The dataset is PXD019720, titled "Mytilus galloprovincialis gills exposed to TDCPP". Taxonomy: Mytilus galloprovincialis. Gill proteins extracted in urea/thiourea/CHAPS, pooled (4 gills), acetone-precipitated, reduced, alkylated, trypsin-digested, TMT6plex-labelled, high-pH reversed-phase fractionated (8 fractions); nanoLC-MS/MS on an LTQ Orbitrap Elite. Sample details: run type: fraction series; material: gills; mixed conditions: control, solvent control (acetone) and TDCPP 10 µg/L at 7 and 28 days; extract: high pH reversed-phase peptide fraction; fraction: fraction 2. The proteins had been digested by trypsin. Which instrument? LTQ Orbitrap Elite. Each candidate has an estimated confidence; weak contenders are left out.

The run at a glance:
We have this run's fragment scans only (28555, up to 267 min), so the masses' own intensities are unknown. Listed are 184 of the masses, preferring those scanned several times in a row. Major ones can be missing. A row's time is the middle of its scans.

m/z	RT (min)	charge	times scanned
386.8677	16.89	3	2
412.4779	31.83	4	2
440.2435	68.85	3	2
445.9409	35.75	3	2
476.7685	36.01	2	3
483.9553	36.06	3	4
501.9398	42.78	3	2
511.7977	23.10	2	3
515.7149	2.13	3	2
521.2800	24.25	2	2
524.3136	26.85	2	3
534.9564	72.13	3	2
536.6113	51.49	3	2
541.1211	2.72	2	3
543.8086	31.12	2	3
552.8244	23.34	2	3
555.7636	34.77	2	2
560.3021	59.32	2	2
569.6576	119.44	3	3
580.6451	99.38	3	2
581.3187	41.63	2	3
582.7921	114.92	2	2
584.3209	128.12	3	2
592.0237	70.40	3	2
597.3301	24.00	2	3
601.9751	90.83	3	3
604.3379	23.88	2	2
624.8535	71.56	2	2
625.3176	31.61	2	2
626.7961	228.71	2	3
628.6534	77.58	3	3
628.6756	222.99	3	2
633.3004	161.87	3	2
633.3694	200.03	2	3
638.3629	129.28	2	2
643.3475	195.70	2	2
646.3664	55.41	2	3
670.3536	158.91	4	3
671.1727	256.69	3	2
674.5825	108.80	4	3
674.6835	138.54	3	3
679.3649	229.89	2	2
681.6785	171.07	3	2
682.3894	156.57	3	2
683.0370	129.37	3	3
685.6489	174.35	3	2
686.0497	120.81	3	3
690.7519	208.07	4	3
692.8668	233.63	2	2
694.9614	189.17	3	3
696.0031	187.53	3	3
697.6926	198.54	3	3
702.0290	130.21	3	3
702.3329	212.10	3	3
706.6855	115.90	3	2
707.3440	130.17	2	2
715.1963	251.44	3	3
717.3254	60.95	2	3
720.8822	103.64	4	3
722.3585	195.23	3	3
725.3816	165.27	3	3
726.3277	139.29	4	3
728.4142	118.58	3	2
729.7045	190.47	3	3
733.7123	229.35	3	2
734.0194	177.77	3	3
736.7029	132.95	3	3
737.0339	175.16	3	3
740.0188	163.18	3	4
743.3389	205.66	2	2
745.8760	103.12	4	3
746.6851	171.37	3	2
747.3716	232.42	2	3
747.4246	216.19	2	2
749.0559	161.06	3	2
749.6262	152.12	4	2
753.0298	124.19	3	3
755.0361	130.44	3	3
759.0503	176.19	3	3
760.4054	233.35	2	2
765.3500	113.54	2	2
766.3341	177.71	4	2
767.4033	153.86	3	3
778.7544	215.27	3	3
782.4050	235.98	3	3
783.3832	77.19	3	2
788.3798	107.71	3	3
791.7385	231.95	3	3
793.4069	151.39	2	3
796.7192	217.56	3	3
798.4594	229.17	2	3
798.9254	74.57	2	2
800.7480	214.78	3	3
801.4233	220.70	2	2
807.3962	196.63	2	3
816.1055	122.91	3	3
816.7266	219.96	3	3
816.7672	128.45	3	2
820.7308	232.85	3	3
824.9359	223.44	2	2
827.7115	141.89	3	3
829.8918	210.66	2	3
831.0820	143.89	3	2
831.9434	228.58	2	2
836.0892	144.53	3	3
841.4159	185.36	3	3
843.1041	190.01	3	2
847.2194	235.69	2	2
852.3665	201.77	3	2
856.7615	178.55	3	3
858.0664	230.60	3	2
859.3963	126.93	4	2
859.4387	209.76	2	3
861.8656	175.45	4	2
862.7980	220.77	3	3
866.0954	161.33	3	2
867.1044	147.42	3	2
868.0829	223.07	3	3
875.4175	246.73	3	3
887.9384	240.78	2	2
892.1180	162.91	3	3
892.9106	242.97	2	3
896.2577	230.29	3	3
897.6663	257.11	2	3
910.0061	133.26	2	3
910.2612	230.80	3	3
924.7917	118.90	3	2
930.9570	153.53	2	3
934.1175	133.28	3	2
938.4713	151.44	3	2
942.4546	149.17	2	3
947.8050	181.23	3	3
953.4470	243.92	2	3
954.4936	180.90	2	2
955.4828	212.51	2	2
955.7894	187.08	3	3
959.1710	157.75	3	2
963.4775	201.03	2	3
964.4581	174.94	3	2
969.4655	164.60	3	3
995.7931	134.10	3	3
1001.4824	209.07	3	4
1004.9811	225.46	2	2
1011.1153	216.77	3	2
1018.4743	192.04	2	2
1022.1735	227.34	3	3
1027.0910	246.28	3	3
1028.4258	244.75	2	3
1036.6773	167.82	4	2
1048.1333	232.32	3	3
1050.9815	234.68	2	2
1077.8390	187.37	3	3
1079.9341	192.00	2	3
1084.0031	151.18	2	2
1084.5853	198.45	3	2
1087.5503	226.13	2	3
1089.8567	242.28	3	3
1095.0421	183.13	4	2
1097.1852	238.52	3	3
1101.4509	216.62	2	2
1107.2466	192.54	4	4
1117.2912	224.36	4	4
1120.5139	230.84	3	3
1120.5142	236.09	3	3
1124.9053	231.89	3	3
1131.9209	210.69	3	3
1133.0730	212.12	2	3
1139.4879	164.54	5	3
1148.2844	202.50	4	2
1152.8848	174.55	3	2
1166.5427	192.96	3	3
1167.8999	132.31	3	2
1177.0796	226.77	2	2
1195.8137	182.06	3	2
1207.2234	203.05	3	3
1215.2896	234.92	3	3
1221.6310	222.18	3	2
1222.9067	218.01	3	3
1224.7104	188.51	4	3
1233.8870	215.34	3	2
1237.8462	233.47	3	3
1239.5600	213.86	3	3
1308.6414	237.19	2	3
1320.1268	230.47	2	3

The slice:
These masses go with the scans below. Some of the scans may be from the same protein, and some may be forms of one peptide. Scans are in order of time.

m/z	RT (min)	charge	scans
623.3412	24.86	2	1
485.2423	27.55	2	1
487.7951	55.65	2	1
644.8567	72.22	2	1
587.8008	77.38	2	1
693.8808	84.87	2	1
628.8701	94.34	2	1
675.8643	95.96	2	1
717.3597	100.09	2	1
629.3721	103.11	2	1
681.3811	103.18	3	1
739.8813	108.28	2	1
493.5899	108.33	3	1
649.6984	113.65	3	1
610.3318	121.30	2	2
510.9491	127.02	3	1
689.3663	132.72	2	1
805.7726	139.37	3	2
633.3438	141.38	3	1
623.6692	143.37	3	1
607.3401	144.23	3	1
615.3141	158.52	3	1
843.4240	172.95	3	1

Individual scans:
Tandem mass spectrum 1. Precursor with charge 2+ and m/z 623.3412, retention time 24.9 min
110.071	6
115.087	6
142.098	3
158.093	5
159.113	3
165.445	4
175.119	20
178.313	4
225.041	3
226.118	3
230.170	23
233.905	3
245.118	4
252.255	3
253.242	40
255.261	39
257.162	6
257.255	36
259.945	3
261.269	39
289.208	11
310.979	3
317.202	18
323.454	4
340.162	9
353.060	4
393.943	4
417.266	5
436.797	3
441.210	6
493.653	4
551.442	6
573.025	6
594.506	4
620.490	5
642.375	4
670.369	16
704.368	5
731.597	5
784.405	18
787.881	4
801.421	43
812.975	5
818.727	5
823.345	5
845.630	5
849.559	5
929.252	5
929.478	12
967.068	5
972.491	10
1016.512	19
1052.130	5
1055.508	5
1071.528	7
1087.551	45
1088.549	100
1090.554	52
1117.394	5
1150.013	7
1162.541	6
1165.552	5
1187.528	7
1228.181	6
Assignment: [TMT6plex]-SQPQNTSVR (confidence 0.99)
From: Golgin subfamily B member 1 (MGAL_10B045670, A0A8B6HT29)
Assigned peaks:
158.093: y1-NH3
175.119: y1
230.170: whole tag
257.162: y2-NH3
289.208: a1
317.202: b1
340.162: int(PQN)
417.266: a2
441.210: int(PQNT)
642.375: a4
670.369: b4
704.368: y6
801.421: y7
929.478: y8
972.491: b7

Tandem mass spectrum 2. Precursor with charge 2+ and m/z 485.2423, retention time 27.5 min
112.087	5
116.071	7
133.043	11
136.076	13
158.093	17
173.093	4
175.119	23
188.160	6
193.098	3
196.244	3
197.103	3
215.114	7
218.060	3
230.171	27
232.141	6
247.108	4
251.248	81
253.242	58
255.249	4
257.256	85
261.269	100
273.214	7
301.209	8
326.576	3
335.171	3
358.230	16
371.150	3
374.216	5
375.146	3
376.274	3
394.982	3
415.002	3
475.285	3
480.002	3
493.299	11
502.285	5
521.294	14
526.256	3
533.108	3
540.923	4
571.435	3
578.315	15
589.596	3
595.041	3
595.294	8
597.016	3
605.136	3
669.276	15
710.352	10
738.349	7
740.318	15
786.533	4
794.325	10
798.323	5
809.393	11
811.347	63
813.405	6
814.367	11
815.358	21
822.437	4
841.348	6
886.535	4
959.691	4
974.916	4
Assignment: [TMT6plex]-AGYGC[Carbamidomethyl]GR (confidence 0.99)
From: Metalloendopeptidase (MGAL_10B044737, A0A8B6DBF4)
Assigned peaks:
112.087: immonium R-NH3
133.043: immonium C(cam)
136.076: immonium Y
158.093: y1-NH3
175.119: y1
215.114: y2-NH3
230.171: whole tag
232.141: y2
273.214: a1
301.209: b1
358.230: b2
375.146: y3-NH3
493.299: a3
521.294: b3
578.315: b4
669.276: y6
710.352: a5
738.349: b5

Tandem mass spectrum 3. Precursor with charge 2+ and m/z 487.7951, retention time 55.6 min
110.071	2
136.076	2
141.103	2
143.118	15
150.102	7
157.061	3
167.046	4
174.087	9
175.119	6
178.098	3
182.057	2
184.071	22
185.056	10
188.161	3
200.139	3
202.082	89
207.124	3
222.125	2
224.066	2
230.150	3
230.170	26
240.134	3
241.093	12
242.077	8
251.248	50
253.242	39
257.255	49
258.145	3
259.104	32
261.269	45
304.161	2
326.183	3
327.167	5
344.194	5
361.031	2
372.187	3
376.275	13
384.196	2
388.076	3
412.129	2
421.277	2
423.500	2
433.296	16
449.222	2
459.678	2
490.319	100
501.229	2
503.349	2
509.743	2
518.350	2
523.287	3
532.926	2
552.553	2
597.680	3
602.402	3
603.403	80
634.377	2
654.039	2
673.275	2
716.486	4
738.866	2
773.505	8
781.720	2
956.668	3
Assignment: NSGIIGGK[TMT6plex] (confidence 0.99)
From: EF-hand domain-containing family member C2 (MGAL_10B086786, A0A8B6FB46)
Assigned peaks:
174.087: a2
184.071: b2-H2O
185.056: b2-NH3
202.082: b2
230.170: whole tag
240.134: int(SGI-H2O)
241.093: b3-H2O
242.077: b3-NH3
258.145: int(SGI)
259.104: b3
344.194: a4
372.187: b4
376.275: y1
433.296: y2
490.319: y3
603.403: y4
716.486: y5
773.505: y6

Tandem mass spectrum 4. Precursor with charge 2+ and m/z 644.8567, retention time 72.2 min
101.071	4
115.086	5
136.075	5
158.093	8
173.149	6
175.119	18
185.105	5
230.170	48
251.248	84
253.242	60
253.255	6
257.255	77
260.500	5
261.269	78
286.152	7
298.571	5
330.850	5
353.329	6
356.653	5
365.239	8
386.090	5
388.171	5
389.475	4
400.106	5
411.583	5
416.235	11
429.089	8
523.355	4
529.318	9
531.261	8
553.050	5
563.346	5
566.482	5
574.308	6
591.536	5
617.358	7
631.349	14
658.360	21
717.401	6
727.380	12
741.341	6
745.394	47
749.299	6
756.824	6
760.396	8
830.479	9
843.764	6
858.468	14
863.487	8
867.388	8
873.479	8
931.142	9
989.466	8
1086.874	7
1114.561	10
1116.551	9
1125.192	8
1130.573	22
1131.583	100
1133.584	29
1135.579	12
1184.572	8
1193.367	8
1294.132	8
Assignment: [TMT6plex]-GEIESLQQR (confidence 0.90)
From: Golgin subfamily B member 1 (MGAL_10B045670, A0A8B6HT29)
Assigned peaks:
101.071: immonium Q
158.093: y1-NH3
175.119: y1
230.170: whole tag
286.152: y2-NH3
416.235: b2
529.318: b3
631.349: y5
658.360: b4
717.401: a5
727.380: b5-H2O
745.394: b5
760.396: y6
830.479: a6
858.468: b6
873.479: y7

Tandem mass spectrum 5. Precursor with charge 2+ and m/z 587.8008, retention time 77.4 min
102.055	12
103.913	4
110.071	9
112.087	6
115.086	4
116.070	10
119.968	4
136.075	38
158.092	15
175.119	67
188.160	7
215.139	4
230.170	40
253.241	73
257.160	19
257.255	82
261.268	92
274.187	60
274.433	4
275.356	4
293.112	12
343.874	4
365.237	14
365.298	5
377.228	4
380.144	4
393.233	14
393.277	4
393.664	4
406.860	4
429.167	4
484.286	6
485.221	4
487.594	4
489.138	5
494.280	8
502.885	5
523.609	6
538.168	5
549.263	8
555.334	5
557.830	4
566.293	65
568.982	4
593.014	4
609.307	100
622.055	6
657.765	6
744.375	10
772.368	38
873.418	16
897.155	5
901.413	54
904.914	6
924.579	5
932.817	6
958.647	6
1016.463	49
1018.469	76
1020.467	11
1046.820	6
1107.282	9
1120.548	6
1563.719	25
Assignment: [TMT6plex]-YTDYEVR (confidence 0.99)
From: Sorting nexin-3 (MGAL_10B035905, A0A8B6CN16)
Assigned peaks:
102.055: immonium E
112.087: immonium R-NH3
136.075: immonium Y
158.092: y1-NH3
175.119: y1
230.170: whole tag
257.160: y2-NH3
274.187: y2
293.112: int(YE)
365.237: a1
380.144: int(TDY)
393.233: b1
494.280: b2
549.263: y4-NH3
566.293: y4
609.307: b3
744.375: a4
772.368: b4
873.418: a5
901.413: b5

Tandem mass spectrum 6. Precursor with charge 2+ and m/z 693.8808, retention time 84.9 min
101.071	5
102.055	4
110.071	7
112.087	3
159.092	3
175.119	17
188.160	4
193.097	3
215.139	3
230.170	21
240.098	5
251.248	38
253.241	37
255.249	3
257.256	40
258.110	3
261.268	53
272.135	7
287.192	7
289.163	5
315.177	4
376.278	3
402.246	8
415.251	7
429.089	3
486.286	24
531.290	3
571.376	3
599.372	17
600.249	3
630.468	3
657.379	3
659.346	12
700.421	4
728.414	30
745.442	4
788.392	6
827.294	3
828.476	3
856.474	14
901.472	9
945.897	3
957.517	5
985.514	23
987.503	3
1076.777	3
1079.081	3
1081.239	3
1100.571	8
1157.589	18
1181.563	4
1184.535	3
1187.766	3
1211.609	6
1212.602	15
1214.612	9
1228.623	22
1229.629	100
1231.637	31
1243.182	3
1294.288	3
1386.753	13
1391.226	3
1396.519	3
Assignment: [TMT6plex]-GQALEQELNR (confidence 0.99)
From: Golgin subfamily B member 1 (MGAL_10B045670, A0A8B6HT29)
Assigned peaks:
101.071: immonium Q
102.055: immonium E
112.087: immonium R-NH3
175.119: y1
230.170: whole tag
272.135: y2-NH3
287.192: b1
289.163: y2
402.246: y3
415.251: b2
486.286: b3
531.290: y4
571.376: a4
599.372: b4
659.346: y5
700.421: a5
728.414: b5
788.392: y6
828.476: a6
856.474: b6
901.472: y7
957.517: a7
985.514: b7
1100.571: y9
1386.753: parent

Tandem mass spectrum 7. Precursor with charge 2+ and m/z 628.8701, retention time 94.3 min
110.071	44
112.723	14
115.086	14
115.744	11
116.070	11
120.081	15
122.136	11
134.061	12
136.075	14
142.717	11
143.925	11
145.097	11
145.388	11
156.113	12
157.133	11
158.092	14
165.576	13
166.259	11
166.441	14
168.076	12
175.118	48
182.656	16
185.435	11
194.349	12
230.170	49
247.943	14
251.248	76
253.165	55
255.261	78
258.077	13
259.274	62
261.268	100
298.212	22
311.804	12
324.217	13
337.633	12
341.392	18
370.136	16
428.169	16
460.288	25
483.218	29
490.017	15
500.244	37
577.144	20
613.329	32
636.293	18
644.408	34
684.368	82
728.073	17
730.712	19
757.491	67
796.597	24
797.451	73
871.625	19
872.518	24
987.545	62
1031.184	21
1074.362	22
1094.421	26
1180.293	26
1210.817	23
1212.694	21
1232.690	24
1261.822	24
Assignment: LRDDIALLTAR (confidence 0.99)
From: Mitochondria-eating protein (MGAL_10B062351, A0A8B6E895)
Assigned peaks:
158.092: y1-NH3
175.118: y1
253.165: b2-NH3
298.212: int(IAL)
460.288: y4
483.218: b4-NH3
500.244: b4
613.329: b5
644.408: y6
684.368: b6
757.491: y7
797.451: b7
872.518: y8
987.545: y9

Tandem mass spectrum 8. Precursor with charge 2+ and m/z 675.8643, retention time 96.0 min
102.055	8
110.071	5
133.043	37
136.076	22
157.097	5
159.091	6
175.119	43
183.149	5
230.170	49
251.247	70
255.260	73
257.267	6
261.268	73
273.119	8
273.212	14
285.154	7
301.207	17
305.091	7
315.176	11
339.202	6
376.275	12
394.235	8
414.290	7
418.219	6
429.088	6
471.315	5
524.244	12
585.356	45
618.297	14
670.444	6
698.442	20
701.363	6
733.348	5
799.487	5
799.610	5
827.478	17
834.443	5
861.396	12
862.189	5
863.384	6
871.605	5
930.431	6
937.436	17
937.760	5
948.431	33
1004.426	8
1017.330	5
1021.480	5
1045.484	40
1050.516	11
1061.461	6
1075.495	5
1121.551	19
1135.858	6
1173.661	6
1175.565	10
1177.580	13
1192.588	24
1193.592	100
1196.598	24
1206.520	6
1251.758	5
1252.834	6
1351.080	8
Assignment: [TMT6plex]-AIGNIEYADR (confidence 0.99)
From: Vitellogenin domain-containing protein (MGAL_10B068583, A0A8B6DJL7)
Assigned peaks:
102.055: immonium E
136.076: immonium Y
175.119: y1
230.170: whole tag
273.119: y2-NH3
273.212: a1
285.154: int(IGN)
301.207: b1
414.290: b2
471.315: b3
524.244: y4
585.356: b4
670.444: a5
698.442: b5
799.487: a6
827.478: b6
863.384: y7-NH3
937.436: y8
1050.516: y9

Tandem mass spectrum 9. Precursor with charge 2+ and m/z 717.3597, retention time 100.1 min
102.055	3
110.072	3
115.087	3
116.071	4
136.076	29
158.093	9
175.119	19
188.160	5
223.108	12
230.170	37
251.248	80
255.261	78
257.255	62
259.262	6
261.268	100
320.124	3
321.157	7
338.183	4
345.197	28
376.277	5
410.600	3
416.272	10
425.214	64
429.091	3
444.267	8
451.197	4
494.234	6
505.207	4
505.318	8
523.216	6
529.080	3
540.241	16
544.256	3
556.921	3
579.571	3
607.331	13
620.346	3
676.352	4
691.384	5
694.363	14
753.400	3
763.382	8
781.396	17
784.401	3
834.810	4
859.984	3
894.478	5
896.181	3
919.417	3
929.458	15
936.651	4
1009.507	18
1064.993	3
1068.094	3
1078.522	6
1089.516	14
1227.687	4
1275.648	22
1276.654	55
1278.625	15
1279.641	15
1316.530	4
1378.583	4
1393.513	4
Assignment: [TMT6plex]-DVYSSLN[Deamidated]SYR (confidence 0.99)
From: Mitochondria-eating protein (MGAL_10B062351, A0A8B6E895)
Assigned peaks:
136.076: immonium Y
158.093: y1-NH3
175.119: y1
230.170: whole tag
321.157: y2-NH3
338.183: y2
345.197: b1
416.272: a2
425.214: y3
444.267: b2
523.216: y4-NH3
540.241: y4
607.331: b3
676.352: b4-H2O
694.363: b4
753.400: a5
763.382: b5-H2O
781.396: b5
894.478: b6
1009.507: b7
1078.522: b8-H2O
1089.516: y9

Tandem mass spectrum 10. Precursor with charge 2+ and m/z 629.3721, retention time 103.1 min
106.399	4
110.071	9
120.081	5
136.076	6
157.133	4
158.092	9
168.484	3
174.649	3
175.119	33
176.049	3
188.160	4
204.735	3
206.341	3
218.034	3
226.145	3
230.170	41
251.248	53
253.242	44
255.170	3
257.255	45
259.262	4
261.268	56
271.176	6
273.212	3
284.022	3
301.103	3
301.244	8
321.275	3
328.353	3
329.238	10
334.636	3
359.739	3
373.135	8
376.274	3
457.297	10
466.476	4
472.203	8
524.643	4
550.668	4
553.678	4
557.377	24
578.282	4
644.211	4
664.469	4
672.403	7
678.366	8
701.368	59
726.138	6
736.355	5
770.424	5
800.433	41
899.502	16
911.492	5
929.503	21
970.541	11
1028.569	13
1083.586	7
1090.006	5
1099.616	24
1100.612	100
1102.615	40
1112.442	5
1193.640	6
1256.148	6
Assignment: [TMT6plex]-VQEDVVALR (confidence 0.99)
From: Nucleoporin p58/p45 (MGAL_10B069822, A0A8B6FKI7)
Assigned peaks:
158.092: y1-NH3
175.119: y1
230.170: whole tag
271.176: y2-NH3
301.244: a1
329.238: b1
373.135: int(QED)
457.297: b2
472.203: int(QEDV)
557.377: y5
672.403: y6
701.368: b4
800.433: b5
899.502: b6
911.492: y8-H2O
929.503: y8
970.541: b7

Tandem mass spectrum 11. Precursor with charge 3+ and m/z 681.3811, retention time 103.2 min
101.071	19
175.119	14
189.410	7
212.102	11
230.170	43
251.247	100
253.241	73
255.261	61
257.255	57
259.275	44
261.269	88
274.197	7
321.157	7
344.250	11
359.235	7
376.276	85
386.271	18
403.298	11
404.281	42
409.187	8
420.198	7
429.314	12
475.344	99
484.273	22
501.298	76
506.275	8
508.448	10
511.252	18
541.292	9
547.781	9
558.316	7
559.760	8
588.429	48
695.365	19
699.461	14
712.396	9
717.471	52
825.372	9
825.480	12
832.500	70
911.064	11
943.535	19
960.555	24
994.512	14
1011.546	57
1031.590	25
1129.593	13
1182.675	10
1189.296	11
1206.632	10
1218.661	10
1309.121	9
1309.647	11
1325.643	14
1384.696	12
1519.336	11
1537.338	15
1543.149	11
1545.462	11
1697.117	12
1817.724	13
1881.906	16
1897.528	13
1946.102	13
Assignment: [TMT6plex]-RN[Deamidated]GPGLADAQDEIVK[TMT6plex] (confidence 0.99)
From: Mitochondria-eating protein (MGAL_10B062351, A0A8B6E895)
Assigned peaks:
101.071: immonium Q
212.102: int(GPG)
230.170: whole tag
359.235: y4^2
376.276: y1
386.271: b1
475.344: y2
484.273: b2-NH3
501.298: b2
506.275: b8^2
541.292: b3-NH3
558.316: b3
588.429: y3
695.365: b5-NH3
699.461: y4-H2O
712.396: b5
717.471: y4
825.480: b6
832.500: y5
943.535: y6-NH3
960.555: y6
994.512: b8-NH3
1011.546: b8
1031.590: y7
1129.593: y8-NH3

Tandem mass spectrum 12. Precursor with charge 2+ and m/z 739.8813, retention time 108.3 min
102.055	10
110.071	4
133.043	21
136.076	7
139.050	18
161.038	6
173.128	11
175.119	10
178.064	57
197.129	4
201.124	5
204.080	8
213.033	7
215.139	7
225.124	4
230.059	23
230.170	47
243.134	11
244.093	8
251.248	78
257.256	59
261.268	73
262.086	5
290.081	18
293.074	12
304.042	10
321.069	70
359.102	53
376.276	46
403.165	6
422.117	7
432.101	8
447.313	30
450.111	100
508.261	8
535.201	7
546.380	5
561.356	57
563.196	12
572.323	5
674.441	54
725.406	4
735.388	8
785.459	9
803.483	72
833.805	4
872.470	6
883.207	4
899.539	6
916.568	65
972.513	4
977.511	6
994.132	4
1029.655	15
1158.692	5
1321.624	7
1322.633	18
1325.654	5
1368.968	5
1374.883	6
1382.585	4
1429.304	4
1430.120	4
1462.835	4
Assignment: C[Carbamidomethyl]C[Carbamidomethyl]EIIELNAK[TMT6plex] (confidence 0.99)
From: Mitochondria-eating protein (MGAL_10B062351, A0A8B6E895)
Assigned peaks:
102.055: immonium E
133.043: a1
215.139: int(EI-CO)
225.124: int(EI-H2O)
230.170: whole tag
243.134: int(EI)
262.086: int(C[Carbamidomethyl]E-CO)
290.081: int(C[Carbamidomethyl]E)
293.074: a2
321.069: b2
376.276: y1
403.165: int(C[Carbamidomethyl]EI)
422.117: a3
432.101: b3-H2O
447.313: y2
450.111: b3
535.201: a4
561.356: y3
563.196: b4
674.441: y4
803.483: y5
899.539: y6-NH3
916.568: y6
1029.655: y7
1158.692: y8

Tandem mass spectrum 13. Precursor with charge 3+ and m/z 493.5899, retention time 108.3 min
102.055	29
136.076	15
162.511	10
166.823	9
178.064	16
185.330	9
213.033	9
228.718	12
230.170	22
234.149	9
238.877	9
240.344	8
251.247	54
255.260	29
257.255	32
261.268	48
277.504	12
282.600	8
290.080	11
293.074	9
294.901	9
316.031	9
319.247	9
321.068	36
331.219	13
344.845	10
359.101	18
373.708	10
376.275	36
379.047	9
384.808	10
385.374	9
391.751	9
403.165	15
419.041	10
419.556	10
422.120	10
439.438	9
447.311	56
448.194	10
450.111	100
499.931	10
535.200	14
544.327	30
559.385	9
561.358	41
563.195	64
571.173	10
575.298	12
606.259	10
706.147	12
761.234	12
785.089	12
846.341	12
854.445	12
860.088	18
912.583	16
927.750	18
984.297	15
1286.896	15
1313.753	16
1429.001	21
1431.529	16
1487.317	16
Same neutral mass as scan 12, in a different charge state and at about the same time. Shared peaks include that scan's b2, b3, b4, y1, y2 and y3.
Assignment: C[Carbamidomethyl]C[Carbamidomethyl]EIIELNAK[TMT6plex] (confidence 0.99)
From: Mitochondria-eating protein (MGAL_10B062351, A0A8B6E895)
Assigned peaks:
102.055: immonium E
230.170: whole tag
293.074: a2
321.068: b2
376.275: y1
403.165: int(C[Carbamidomethyl]EI)
422.120: a3
447.311: y2
450.111: b3
535.200: a4
544.327: y3-NH3
561.358: y3
563.195: b4

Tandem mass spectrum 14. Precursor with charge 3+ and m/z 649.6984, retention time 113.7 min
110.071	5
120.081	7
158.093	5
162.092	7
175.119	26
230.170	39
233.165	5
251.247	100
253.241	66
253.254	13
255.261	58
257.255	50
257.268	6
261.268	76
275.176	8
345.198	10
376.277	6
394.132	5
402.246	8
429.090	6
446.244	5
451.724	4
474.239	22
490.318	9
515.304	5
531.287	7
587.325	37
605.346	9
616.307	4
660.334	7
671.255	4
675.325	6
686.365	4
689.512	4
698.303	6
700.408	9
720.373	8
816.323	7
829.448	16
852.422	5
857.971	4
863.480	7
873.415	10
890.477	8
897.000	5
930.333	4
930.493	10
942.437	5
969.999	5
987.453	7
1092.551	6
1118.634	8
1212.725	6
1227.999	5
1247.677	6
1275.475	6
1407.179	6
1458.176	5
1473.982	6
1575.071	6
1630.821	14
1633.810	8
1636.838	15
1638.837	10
Assignment: [TMT6plex]-DELIETK[TMT6plex]EELNR (confidence 0.99)
From: Mitochondria-eating protein (MGAL_10B062351, A0A8B6E895)
Assigned peaks:
158.093: y1-NH3
175.119: y1
230.170: whole tag
345.198: b1
402.246: y3
446.244: a2
474.239: b2
531.287: y4
587.325: b3
660.334: y5
700.408: b4
829.448: b5
930.493: b6
1118.634: y7
1247.677: y8

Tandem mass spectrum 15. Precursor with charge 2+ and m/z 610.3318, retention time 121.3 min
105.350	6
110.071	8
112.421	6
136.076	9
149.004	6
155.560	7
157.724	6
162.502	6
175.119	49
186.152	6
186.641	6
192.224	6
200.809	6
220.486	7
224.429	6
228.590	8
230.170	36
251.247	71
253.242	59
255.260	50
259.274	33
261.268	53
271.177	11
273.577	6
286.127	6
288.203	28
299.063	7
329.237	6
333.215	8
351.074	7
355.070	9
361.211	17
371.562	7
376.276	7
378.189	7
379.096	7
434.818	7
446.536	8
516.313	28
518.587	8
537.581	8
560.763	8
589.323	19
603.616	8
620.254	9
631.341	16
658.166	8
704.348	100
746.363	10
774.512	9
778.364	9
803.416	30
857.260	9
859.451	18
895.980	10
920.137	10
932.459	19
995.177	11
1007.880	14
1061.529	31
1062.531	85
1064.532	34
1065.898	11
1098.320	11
Assignment: [TMT6plex]-MLN[Deamidated]DVEIR (confidence 0.99)
From: Mitochondria-eating protein (MGAL_10B062351, A0A8B6E895)
Assigned peaks:
175.119: y1
230.170: whole tag
271.177: y2-NH3
288.203: y2
333.215: a1
361.211: b1
516.313: y4
589.323: b3
631.341: y5
704.348: b4
746.363: y6
803.416: b5
859.451: y7
932.459: b6

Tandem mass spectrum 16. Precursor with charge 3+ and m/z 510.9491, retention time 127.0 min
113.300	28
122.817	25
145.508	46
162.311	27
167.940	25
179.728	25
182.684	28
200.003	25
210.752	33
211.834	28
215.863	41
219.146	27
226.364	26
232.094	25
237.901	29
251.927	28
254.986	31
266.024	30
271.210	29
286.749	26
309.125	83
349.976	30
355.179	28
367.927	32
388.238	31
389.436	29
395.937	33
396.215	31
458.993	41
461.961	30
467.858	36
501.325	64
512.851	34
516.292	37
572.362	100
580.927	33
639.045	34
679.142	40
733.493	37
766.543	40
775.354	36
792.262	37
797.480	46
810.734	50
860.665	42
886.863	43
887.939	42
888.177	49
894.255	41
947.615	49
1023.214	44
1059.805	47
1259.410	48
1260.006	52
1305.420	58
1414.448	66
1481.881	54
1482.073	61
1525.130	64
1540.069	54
Assignment: [TMT6plex]-ASIAALNDELER (confidence 0.90)
From: Golgin subfamily B member 1 (MGAL_10B045670, A0A8B6HT29)
Assigned peaks:
388.238: b2
501.325: b3
572.362: b4
775.354: y6

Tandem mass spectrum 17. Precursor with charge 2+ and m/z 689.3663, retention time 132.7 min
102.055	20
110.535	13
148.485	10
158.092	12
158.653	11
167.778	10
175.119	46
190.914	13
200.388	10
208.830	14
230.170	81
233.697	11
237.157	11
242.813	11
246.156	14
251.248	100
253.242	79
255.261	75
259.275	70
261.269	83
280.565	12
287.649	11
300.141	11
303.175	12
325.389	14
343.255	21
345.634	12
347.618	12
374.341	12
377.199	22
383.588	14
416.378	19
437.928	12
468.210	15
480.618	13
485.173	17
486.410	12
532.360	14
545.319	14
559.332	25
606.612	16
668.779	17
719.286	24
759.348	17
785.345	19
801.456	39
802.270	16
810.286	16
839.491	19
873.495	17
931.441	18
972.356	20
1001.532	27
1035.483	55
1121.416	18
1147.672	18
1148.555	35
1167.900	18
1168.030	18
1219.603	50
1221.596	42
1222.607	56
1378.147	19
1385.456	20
Assignment: [TMT6plex]-ISEIEAEMAR (confidence 0.80)
From: Developmentally-regulated GTP-binding protein 1 (MGAL_10B072161, A0A8B6FI54), if the peptide is right
Assigned peaks:
102.055: immonium E
158.092: y1-NH3
175.119: y1
230.170: whole tag
246.156: y2
343.255: b1
377.199: y3
559.332: b3
801.456: b5
1001.532: b7
1035.483: y9

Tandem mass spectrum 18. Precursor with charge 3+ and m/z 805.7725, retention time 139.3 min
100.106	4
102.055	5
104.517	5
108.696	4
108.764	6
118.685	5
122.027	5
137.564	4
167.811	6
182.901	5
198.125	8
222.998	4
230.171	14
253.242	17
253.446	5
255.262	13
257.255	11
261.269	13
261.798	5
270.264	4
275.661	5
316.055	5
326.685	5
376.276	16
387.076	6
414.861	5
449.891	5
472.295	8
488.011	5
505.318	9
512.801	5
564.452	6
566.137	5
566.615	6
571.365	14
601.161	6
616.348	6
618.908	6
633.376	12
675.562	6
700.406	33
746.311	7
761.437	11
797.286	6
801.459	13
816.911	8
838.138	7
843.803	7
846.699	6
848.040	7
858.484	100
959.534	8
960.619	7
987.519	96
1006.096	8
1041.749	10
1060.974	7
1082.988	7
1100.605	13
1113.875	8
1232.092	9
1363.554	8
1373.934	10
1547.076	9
Assignment: [TMT6plex]-ELVETGELESQLPQQEK[TMT6plex] (confidence 0.99)
From: Thioredoxin domain-containing protein (MGAL_10B078904, A0A8B6DZP1)
Assigned peaks:
102.055: immonium E
230.171: whole tag
376.276: y1
472.295: b2
505.318: y2
571.365: b3
616.348: y3-NH3
633.376: y3
700.406: b4
761.437: y4
801.459: b5
858.484: b6
987.519: b7
1100.605: b8

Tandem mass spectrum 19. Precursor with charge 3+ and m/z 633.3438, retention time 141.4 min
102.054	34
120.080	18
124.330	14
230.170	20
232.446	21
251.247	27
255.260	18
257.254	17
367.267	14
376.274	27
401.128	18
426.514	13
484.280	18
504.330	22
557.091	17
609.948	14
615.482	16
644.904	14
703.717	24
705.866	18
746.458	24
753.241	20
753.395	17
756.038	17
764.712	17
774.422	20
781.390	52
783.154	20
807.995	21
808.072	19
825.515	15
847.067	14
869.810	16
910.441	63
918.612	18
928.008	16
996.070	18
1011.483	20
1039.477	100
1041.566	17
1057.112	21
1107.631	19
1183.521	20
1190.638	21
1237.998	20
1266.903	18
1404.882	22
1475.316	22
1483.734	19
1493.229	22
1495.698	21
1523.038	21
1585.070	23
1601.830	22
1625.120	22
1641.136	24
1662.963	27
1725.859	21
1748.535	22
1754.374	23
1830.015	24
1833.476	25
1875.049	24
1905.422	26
Assignment: [TMT6plex]-STSFEEEIIEQK[TMT6plex] (confidence 0.99)
From: Golgin subfamily B member 1 (MGAL_10B045670, A0A8B6HT29)
Assigned peaks:
102.054: immonium E
120.080: immonium F
230.170: whole tag
376.274: y1
504.330: y2
746.458: y4
753.395: a5
781.390: b5
910.441: b6
1011.483: a7
1039.477: b7

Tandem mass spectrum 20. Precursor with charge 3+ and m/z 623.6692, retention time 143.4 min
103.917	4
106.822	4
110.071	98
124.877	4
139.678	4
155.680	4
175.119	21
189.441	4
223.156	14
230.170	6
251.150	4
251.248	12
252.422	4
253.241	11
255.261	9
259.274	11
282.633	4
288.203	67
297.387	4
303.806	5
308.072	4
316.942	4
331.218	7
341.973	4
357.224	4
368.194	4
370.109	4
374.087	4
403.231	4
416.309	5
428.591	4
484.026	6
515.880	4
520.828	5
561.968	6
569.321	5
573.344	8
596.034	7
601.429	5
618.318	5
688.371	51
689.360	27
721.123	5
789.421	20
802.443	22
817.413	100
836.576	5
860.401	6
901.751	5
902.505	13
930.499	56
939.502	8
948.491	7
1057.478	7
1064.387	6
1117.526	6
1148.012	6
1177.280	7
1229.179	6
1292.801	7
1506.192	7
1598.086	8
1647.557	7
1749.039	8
Assignment: [TMT6plex]-TLEDELHIATNN[Deamidated]LR (confidence 0.98)
From: Tropomyosin (MGAL_10B038529, A0A8B6F512)
Assigned peaks:
110.071: immonium H
175.119: y1
223.156: int(LH-CO)
230.170: whole tag
251.150: int(LH)
288.203: y2
331.218: b1
403.231: y3
416.309: a2
573.344: b3
618.318: y5
688.371: b4
689.360: y6
789.421: a5
802.443: y7
817.413: b5
902.505: a6
930.499: b6
939.502: y8

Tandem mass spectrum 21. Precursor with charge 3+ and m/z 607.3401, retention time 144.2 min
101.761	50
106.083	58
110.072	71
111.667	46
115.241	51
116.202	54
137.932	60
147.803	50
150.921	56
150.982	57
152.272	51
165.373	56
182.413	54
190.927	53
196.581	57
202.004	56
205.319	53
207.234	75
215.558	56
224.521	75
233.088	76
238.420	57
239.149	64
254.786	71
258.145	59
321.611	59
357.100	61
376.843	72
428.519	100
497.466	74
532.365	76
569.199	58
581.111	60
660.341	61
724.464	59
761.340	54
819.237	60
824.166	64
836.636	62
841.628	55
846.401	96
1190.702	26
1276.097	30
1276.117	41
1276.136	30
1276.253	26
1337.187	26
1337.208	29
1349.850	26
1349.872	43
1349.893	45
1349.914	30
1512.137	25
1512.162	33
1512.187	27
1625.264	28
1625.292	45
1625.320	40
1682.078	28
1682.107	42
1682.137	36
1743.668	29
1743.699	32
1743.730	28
Assignment: [TMT6plex]-TAEEADSLLEGVK[TMT6plex] (confidence 0.90)
From: Enolase-phosphatase E1 (MGAL_10B007810, A0A8B6D901)
Assigned peaks:
532.365: y3
660.341: b4
846.401: b6

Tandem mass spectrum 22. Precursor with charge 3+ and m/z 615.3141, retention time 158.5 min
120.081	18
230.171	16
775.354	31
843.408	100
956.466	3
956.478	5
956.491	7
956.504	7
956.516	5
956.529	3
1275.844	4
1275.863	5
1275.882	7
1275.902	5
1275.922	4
Assignment: [TMT6plex]-YSTFDILQDEEVR (confidence 0.90)
From: Thioredoxin domain-containing protein (MGAL_10B078904, A0A8B6DZP1)
Assigned peaks:
120.081: immonium F
230.171: whole tag
775.354: y6
843.408: b5
956.491: b6

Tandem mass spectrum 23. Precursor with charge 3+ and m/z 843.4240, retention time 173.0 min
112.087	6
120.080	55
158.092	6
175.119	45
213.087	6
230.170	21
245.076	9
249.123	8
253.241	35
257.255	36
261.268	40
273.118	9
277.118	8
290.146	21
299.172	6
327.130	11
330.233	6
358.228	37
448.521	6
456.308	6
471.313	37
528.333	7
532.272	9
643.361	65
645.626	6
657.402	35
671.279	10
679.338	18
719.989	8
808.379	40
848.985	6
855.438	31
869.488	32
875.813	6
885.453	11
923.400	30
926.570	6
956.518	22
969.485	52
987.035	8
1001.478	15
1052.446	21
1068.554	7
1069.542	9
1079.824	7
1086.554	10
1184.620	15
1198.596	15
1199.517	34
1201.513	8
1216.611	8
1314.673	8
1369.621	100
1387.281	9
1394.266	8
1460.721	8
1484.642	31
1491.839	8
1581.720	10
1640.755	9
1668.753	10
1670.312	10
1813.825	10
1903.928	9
Assignment: [TMT6plex]-QLPFRGDDGIFEDEFIEDR at M+1 (confidence 0.90)
From: Sorting nexin-3 (MGAL_10B035905, A0A8B6CN16)
Assigned peaks:
112.087: immonium R-NH3
120.080: immonium F
158.092: y1-NH3
175.119: y1
230.170: whole tag
245.076: int(ED)
249.123: int(FE-CO)
273.118: y2-NH3
277.118: int(FE)
290.146: y2
330.233: a1
358.228: b1
471.313: b2
532.272: y4
679.338: y5
808.379: y6
923.400: y7
1052.446: y8
1198.596: b9-NH3
1199.517: y9
1369.621: y11
1484.642: y12

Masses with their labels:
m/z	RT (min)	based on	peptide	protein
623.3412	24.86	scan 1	[TMT6plex]-SQPQNTSVR	Golgin subfamily B member 1 (A0A8B6HT29)
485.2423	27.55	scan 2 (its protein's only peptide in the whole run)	[TMT6plex]-AGYGC[Carbamidomethyl]GR	Metalloendopeptidase (A0A8B6DBF4) (rests on one peptide)
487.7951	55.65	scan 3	NSGIIGGK[TMT6plex]	EF-hand domain-containing family member C2 (A0A8B6FB46)
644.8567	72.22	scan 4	[TMT6plex]-GEIESLQQR	Golgin subfamily B member 1 (A0A8B6HT29)
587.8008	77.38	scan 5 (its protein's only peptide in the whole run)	[TMT6plex]-YTDYEVR	Sorting nexin-3 (A0A8B6CN16) (rests on one peptide)
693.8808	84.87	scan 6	[TMT6plex]-GQALEQELNR	Golgin subfamily B member 1 (A0A8B6HT29)
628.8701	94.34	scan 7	LRDDIALLTAR	Mitochondria-eating protein (A0A8B6E895)
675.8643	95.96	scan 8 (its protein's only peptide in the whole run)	[TMT6plex]-AIGNIEYADR	Vitellogenin domain-containing protein (A0A8B6DJL7) (rests on one peptide)
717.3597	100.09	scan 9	[TMT6plex]-DVYSSLN[Deamidated]SYR	Mitochondria-eating protein (A0A8B6E895)
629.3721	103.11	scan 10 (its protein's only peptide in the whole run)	[TMT6plex]-VQEDVVALR	Nucleoporin p58/p45 (A0A8B6FKI7) (rests on one peptide)
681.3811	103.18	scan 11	[TMT6plex]-RN[Deamidated]GPGLADAQDEIVK[TMT6plex]	Mitochondria-eating protein (A0A8B6E895)
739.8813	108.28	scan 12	C[Carbamidomethyl]C[Carbamidomethyl]EIIELNAK[TMT6plex]	Mitochondria-eating protein (A0A8B6E895)
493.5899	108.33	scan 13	C[Carbamidomethyl]C[Carbamidomethyl]EIIELNAK[TMT6plex]	Mitochondria-eating protein (A0A8B6E895)
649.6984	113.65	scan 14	[TMT6plex]-DELIETK[TMT6plex]EELNR	Mitochondria-eating protein (A0A8B6E895)
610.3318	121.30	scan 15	[TMT6plex]-MLN[Deamidated]DVEIR	Mitochondria-eating protein (A0A8B6E895)
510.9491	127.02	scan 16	[TMT6plex]-ASIAALNDELER	Golgin subfamily B member 1 (A0A8B6HT29)
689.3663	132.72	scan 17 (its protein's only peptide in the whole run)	[TMT6plex]-ISEIEAEMAR (uncertain)	Developmentally-regulated GTP-binding protein 1 (A0A8B6FI54), if the peptide is right (rests on one peptide)
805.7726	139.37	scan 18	[TMT6plex]-ELVETGELESQLPQQEK[TMT6plex]	Thioredoxin domain-containing protein (A0A8B6DZP1)
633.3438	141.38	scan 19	[TMT6plex]-STSFEEEIIEQK[TMT6plex]	Golgin subfamily B member 1 (A0A8B6HT29)
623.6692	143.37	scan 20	[TMT6plex]-TLEDELHIATNN[Deamidated]LR	Tropomyosin (A0A8B6F512)
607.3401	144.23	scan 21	[TMT6plex]-TAEEADSLLEGVK[TMT6plex]	Enolase-phosphatase E1 (A0A8B6D901)
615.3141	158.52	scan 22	[TMT6plex]-YSTFDILQDEEVR	Thioredoxin domain-containing protein (A0A8B6DZP1)
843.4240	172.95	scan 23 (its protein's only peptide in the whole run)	[TMT6plex]-QLPFRGDDGIFEDEFIEDR at M+1	Sorting nexin-3 (A0A8B6CN16) (rests on one peptide)

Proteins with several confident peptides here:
- Scans 1, 4, 6, 16 and 19: 5 peptides of Golgin subfamily B member 1 (MGAL_10B045670, A0A8B6HT29). These scans cover residues 222-230, 1185-1196, 1492-1501, 1632-1643 and 1763-1771 of its 2251 residues.
- Scans 5 and 23: 2 peptides of Sorting nexin-3 (MGAL_10B035905, A0A8B6CN16). These scans cover residues 46-52 and 100-118 of its 162 residues.
- Scans 7, 9, 11, 12, 13, 14 and 15: 6 peptides of Mitochondria-eating protein (MGAL_10B062351, A0A8B6E895). These scans cover residues 40-49, 142-153, 163-170, 203-213, 239-253 and 289-298 of its 810 residues.
- Scans 18 and 22: 2 peptides of Thioredoxin domain-containing protein (MGAL_10B078904, A0A8B6DZP1). These scans cover residues 171-183 and 213-229 of its 329 residues.